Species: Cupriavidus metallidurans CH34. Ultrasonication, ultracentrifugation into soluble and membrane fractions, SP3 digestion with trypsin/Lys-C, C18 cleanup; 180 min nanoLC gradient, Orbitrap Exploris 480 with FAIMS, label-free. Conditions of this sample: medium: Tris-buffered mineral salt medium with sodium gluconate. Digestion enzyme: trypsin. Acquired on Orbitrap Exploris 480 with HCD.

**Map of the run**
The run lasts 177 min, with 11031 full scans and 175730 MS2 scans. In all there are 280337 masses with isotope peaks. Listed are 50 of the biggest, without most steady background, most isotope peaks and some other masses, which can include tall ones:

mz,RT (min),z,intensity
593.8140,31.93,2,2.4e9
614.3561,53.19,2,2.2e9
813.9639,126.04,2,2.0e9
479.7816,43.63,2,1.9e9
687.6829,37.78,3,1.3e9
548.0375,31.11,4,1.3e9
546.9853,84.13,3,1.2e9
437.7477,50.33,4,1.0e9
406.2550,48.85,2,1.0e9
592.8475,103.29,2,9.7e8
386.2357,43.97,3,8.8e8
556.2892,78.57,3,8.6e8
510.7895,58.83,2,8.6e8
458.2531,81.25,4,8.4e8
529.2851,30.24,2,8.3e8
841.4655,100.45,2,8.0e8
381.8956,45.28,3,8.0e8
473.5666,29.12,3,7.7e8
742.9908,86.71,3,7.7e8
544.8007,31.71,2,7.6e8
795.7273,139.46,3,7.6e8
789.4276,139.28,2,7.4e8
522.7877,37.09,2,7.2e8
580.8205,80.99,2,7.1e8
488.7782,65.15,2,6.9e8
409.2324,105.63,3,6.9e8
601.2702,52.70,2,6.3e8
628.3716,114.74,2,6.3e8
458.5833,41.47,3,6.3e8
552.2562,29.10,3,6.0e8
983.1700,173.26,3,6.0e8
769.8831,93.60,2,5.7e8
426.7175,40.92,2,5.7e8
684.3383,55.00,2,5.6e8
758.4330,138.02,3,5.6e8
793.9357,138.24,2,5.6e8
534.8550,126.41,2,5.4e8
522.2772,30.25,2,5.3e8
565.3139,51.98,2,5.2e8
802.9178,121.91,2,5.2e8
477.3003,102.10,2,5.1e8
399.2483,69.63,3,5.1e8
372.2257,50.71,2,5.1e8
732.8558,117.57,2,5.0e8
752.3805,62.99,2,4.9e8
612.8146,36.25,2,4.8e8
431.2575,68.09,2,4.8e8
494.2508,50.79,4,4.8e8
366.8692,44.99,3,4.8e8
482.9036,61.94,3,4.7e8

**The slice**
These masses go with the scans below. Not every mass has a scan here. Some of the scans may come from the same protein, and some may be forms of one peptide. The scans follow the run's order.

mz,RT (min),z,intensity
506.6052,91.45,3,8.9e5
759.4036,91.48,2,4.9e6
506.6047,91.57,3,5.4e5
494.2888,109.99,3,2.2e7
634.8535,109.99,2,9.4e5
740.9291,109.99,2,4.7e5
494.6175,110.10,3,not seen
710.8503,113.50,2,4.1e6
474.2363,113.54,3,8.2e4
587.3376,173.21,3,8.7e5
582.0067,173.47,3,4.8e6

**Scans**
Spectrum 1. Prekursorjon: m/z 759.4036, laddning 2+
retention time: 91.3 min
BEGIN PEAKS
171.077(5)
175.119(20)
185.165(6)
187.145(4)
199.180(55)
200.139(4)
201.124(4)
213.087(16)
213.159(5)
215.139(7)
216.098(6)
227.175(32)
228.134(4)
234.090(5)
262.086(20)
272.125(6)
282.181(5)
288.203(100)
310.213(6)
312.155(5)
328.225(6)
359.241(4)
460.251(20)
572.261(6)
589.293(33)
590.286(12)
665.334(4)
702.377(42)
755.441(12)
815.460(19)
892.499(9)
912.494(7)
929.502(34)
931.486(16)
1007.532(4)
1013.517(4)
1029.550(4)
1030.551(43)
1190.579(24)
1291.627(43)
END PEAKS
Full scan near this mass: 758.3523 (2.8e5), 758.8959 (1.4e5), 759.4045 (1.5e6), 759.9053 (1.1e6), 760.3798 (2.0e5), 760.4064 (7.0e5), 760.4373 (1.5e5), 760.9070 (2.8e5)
Matches:
1) LLTC(cam)TNLIEGDIR - 0.99
From: Transcriptional regulator, MarR-family (Rmet_3146, Q1LIK8)
Peak assignments: {"y1": 175.12, "LT-CO internal": 187.15, "a2": 199.18, "NL-CO internal": 200.14, "LT internal": 215.14, "TN internal": 216.10, "b2": 227.18, "NL internal": 228.13, "TC(cam)-CO internal": 234.09, "TC(cam) internal": 262.09, "y2": 288.20, "b3-H2O": 310.21, "b3": 328.23, "y4": 460.25, "y5-NH3": 572.26, "y6": 702.38, "y7": 815.46, "b8": 929.50, "y9-NH3": 1013.52, "y9": 1030.55, "y10": 1190.58, "y11": 1291.63}
Looks chimeric with: VLSIVDHPALDAIR (2+), giving b2 213.16, y3 359.24, y7 755.44, y8 892.50, y9 1007.53

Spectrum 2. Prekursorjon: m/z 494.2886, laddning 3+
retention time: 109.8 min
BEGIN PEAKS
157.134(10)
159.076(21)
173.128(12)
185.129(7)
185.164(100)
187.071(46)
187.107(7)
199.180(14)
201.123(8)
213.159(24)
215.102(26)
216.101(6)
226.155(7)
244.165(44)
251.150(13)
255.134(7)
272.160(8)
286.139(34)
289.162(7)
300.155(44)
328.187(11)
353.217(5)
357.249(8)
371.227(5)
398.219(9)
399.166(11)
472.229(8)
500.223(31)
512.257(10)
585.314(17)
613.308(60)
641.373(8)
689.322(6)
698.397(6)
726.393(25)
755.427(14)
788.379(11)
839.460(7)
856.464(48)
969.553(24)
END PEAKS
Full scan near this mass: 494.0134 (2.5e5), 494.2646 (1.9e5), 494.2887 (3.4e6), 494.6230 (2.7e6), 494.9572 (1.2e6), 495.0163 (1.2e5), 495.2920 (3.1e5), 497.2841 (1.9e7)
Matches:
1) IVDALITNFHLPK - 0.99
From: S-adenosylmethionine:tRNA ribosyltransferase-isomerase (queA, Q1LJ60)
Peak assignments: {"a2": 185.16, "b2": 213.16, "y2-H2O": 226.16, "y2": 244.17, "VDA internal": 286.14, "DAL internal": 300.16, "b3": 328.19, "y3": 357.25, "FHL internal": 398.22, "TNFH internal": 500.22, "NFHL internal": 512.26, "y5": 641.37, "y6": 755.43, "y7": 856.46, "y8": 969.55}

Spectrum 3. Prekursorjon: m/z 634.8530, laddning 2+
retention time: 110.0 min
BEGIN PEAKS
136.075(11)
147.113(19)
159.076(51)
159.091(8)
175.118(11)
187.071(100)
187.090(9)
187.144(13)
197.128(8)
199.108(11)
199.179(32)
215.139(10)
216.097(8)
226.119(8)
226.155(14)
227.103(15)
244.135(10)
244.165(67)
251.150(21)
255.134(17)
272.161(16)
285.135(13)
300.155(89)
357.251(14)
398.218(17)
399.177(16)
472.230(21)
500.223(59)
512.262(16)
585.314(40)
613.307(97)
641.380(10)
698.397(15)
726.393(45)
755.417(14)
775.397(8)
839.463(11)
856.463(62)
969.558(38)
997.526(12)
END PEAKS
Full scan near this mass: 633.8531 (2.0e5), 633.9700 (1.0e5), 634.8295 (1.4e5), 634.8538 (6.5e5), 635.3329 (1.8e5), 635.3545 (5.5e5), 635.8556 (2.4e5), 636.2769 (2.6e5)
Compared with scan 2, the neutral mass is about 212.15 Da lighter. The two peak together, so the shorter may have broken off the longer in the ion source. Recurring here: scan 2's y2, y3, y5, y6, y7 and y8.
Matches:
1) DALITNFHLPK - 0.99
From: S-adenosylmethionine:tRNA ribosyltransferase-isomerase (queA, Q1LJ60)
Peak assignments: {"y1": 147.11, "a2": 159.08, "b2": 187.07, "IT-CO internal": 187.14, "IT-H2O internal": 197.13, "IT internal": 215.14, "TN internal": 216.10, "y2-H2O": 226.16, "y2": 244.17, "HL internal": 251.15, "a3": 272.16, "FH internal": 285.14, "b3": 300.16, "y3": 357.25, "FHL internal": 398.22, "NFH internal": 399.18, "TNFH internal": 500.22, "NFHL internal": 512.26, "y5": 641.38, "y6": 755.42, "b7": 775.40, "y7": 856.46, "y8": 969.56}

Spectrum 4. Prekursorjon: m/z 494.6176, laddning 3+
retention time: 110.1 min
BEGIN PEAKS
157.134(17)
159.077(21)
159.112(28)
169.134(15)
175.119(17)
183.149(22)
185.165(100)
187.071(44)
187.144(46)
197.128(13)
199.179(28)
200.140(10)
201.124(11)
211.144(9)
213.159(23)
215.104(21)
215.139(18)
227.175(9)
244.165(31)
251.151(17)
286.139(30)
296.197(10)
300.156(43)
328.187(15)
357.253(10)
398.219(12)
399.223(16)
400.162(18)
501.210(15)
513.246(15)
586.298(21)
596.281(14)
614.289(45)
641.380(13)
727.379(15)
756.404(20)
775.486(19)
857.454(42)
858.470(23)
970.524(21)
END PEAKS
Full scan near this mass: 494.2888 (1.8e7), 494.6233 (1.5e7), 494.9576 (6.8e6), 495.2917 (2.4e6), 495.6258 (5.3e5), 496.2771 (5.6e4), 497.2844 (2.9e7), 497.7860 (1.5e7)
Against scan 2, the neutral mass is about 0.99 Da heavier. Recurring here: scan 2's b2, b3, y2, y3 and y5. Moved by the same mass: that scan's y6 to 756.40, y7 to 857.45, y8 to 970.52.
Matches:
1) IVDALITN(deam)FHLPK - 0.99
From: S-adenosylmethionine:tRNA ribosyltransferase-isomerase (queA, Q1LJ60)
Peak assignments: {"a2": 185.17, "b2": 213.16, "y2": 244.17, "VDA internal": 286.14, "DAL internal": 300.16, "b3": 328.19, "y3": 357.25, "FHL internal": 398.22, "b4": 399.22, "N(deam)FH internal": 400.16, "TN(deam)FH internal": 501.21, "N(deam)FHL internal": 513.25, "y5": 641.38, "y6": 756.40, "y7": 857.45, "y8": 970.52}

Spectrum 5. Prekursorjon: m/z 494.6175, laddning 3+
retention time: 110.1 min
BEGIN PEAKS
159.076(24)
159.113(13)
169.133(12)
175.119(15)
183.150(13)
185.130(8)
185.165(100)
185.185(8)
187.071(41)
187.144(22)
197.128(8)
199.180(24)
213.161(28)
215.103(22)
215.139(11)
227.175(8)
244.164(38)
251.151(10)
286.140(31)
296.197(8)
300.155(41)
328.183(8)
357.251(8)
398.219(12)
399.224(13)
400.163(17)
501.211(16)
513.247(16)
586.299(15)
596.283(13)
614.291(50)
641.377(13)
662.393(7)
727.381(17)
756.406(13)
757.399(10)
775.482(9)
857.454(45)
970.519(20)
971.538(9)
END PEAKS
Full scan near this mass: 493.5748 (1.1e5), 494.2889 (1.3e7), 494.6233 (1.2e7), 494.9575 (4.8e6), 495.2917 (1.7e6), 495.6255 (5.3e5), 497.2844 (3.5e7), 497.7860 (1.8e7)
Same precursor as scan 4 and at about the same time. Shared peaks include scan 4's b2, b3, b4, y2, y3, y5, y6 and y7.
Matches:
1) IVDALITN(deam)FHLPK - 0.99
From: S-adenosylmethionine:tRNA ribosyltransferase-isomerase (queA, Q1LJ60)
Peak assignments: {"a2": 185.17, "b2": 213.16, "y2": 244.16, "VDA internal": 286.14, "DAL internal": 300.16, "b3": 328.18, "y3": 357.25, "FHL internal": 398.22, "b4": 399.22, "N(deam)FH internal": 400.16, "TN(deam)FH internal": 501.21, "N(deam)FHL internal": 513.25, "y5": 641.38, "y6": 756.41, "y7": 857.45}

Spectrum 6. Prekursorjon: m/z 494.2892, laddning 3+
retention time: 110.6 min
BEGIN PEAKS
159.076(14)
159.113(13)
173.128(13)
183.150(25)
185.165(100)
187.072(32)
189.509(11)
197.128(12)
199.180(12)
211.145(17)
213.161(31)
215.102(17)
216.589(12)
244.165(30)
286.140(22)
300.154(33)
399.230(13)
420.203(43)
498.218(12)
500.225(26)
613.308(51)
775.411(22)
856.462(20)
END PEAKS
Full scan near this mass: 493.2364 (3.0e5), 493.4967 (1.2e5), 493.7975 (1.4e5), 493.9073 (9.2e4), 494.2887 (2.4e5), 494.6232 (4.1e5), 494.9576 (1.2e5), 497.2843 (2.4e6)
Same precursor as scan 2. The peaks in common include that scan's b2, y2 and y7.
Matches:
1) IVDALITNFHLPK - 0.90
From: S-adenosylmethionine:tRNA ribosyltransferase-isomerase (queA, Q1LJ60)
Peak assignments: {"a2": 185.17, "b2": 213.16, "y2": 244.17, "VDA internal": 286.14, "DAL internal": 300.15, "b4": 399.23, "TNFH internal": 500.23, "y7": 856.46}

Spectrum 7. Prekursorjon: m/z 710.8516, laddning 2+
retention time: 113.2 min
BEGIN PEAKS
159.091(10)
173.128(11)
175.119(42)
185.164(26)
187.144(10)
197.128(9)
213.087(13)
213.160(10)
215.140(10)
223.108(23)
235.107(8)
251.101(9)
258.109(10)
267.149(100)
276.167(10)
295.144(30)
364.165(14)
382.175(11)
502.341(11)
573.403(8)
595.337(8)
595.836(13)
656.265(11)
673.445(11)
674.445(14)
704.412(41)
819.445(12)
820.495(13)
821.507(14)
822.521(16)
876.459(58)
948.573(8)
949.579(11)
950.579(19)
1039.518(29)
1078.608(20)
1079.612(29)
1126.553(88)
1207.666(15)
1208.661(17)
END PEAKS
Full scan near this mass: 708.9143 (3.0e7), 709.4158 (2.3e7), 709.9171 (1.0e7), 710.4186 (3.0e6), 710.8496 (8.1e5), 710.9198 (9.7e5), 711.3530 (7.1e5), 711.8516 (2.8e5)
Matches:
1) FFSYGDAMLLTR - 0.99
From: S-adenosylmethionine:tRNA ribosyltransferase-isomerase (queA, Q1LJ60)
Peak assignments: {"y1": 175.12, "LT-CO internal": 187.14, "LT-H2O internal": 197.13, "LT internal": 215.14, "SY-CO internal": 223.11, "FS internal": 235.11, "SY internal": 251.10, "a2": 267.15, "y2": 276.17, "b2": 295.14, "b3-H2O": 364.17, "b3": 382.18, "y6": 704.41, "y7": 819.45, "y8": 876.46, "y9": 1039.52, "y10": 1126.55}

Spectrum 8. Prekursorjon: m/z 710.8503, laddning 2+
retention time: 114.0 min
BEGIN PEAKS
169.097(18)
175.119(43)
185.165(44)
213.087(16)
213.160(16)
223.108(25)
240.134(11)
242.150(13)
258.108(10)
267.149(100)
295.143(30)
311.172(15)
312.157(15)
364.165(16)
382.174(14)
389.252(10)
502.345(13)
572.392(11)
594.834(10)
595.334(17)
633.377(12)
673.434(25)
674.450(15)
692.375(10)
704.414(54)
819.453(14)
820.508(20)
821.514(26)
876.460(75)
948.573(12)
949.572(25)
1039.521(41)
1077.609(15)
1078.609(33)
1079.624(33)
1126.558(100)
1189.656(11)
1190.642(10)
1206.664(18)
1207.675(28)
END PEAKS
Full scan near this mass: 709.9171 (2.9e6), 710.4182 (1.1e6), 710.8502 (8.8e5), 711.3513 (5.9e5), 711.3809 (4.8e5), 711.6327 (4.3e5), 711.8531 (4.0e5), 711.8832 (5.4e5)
Same precursor as scan 7. Recurring here: scan 7's b2, b3, y1, y6, y7, y8, y9 and y10.
Matches:
1) FFSYGDAMLLTR - 0.99
From: S-adenosylmethionine:tRNA ribosyltransferase-isomerase (queA, Q1LJ60)
Peak assignments: {"y1": 175.12, "a2": 267.15, "b2": 295.14, "b3-H2O": 364.17, "b3": 382.17, "y3": 389.25, "y5": 633.38, "y6": 704.41, "y7": 819.45, "y8": 876.46, "y9": 1039.52, "y10": 1126.56}

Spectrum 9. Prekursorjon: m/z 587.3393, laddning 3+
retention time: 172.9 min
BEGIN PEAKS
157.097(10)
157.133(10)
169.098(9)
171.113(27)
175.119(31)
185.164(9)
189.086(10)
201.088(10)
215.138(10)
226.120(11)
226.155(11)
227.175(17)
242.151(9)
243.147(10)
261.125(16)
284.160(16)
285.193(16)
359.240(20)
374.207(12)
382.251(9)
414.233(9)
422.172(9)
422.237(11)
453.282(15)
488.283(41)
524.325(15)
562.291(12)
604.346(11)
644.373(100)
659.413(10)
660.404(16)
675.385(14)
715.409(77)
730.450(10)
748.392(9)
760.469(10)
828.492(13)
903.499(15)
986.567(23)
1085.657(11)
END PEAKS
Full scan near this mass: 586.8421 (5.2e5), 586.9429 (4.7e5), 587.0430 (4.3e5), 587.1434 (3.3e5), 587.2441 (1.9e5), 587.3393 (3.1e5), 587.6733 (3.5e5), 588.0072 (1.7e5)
Matches:
1) STLLM(ox)LVSALAGVEAIR - 0.99
From: S-adenosylmethionine:tRNA ribosyltransferase-isomerase (queA, Q1LJ60)
Peak assignments: {"GV internal": 157.10, "y1": 175.12, "b2": 189.09, "EA internal": 201.09, "TL internal": 215.14, "LL internal": 227.18, "LAG internal": 242.15, "LM(ox) internal": 261.13, "b3-H2O": 284.16, "y3": 359.24, "y4": 488.28, "b5": 562.29, "y6": 644.37, "y7": 715.41, "y8": 828.49, "y10": 986.57}

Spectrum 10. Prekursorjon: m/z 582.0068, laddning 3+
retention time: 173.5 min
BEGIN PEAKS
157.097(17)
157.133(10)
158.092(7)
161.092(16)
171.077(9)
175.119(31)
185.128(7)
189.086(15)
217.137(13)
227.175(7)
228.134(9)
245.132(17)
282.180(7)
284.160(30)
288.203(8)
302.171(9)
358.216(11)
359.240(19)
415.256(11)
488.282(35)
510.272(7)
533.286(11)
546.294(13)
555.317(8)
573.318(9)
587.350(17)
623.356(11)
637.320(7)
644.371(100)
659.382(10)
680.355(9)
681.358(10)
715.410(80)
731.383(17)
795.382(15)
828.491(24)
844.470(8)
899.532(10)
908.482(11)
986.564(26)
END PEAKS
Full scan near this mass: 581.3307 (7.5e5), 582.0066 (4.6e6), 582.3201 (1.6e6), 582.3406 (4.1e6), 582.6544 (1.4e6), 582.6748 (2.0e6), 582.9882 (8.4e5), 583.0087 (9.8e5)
Compared with scan 9, the neutral mass is about 16.00 Da lighter. Recurring here: that scan's b2, y1, y3, y4, y6, y7, y8 and y10. Shifted by that mass: scan 9's b5 to 546.29.
Matches:
1) STLLMLVSALAGVEAIR - 0.99
From: S-adenosylmethionine:tRNA ribosyltransferase-isomerase (queA, Q1LJ60)
Peak assignments: {"AL-CO internal": 157.13, "y1-NH3": 158.09, "a2": 161.09, "b2-H2O": 171.08, "y1": 175.12, "AL internal": 185.13, "b2": 189.09, "LM-CO internal": 217.14, "LL internal": 227.18, "LM internal": 245.13, "b3-H2O": 284.16, "y2": 288.20, "b3": 302.17, "LLM internal": 358.22, "y3": 359.24, "b4": 415.26, "y4": 488.28, "b5": 546.29, "y5": 587.35, "y6": 644.37, "b6": 659.38, "y7": 715.41, "y8": 828.49, "y9": 899.53, "y10": 986.56}
Looks chimeric with: GVANPLATILSAAMM(ox)LR (3+), giving b2 157.10, b3 228.13, b7 623.36, y5 637.32, y7 795.38

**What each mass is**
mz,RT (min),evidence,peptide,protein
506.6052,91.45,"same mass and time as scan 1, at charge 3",LLTC(cam)TNLIEGDIR,"Transcriptional regulator, MarR-family (Q1LIK8)"
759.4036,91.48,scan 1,LLTC(cam)TNLIEGDIR,"Transcriptional regulator, MarR-family (Q1LIK8)"
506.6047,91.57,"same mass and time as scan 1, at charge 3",LLTC(cam)TNLIEGDIR,"Transcriptional regulator, MarR-family (Q1LIK8)"
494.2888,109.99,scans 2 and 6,IVDALITNFHLPK,queA
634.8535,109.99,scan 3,DALITNFHLPK,queA
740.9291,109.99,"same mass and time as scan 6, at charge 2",IVDALITNFHLPK,queA
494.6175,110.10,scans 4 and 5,IVDALITN(deam)FHLPK,queA
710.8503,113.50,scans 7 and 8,FFSYGDAMLLTR,queA
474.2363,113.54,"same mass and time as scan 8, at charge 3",FFSYGDAMLLTR,queA
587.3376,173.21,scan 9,STLLM(ox)LVSALAGVEAIR,queA
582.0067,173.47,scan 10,STLLMLVSALAGVEAIR,queA

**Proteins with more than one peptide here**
- Scans 2, 3, 4, 5, 6, 7, 8, 9 and 10: 4 peptides of S-adenosylmethionine:tRNA ribosyltransferase-isomerase (queA, Q1LJ60). These scans cover residues 295-324 and 337-348 of its 353 residues.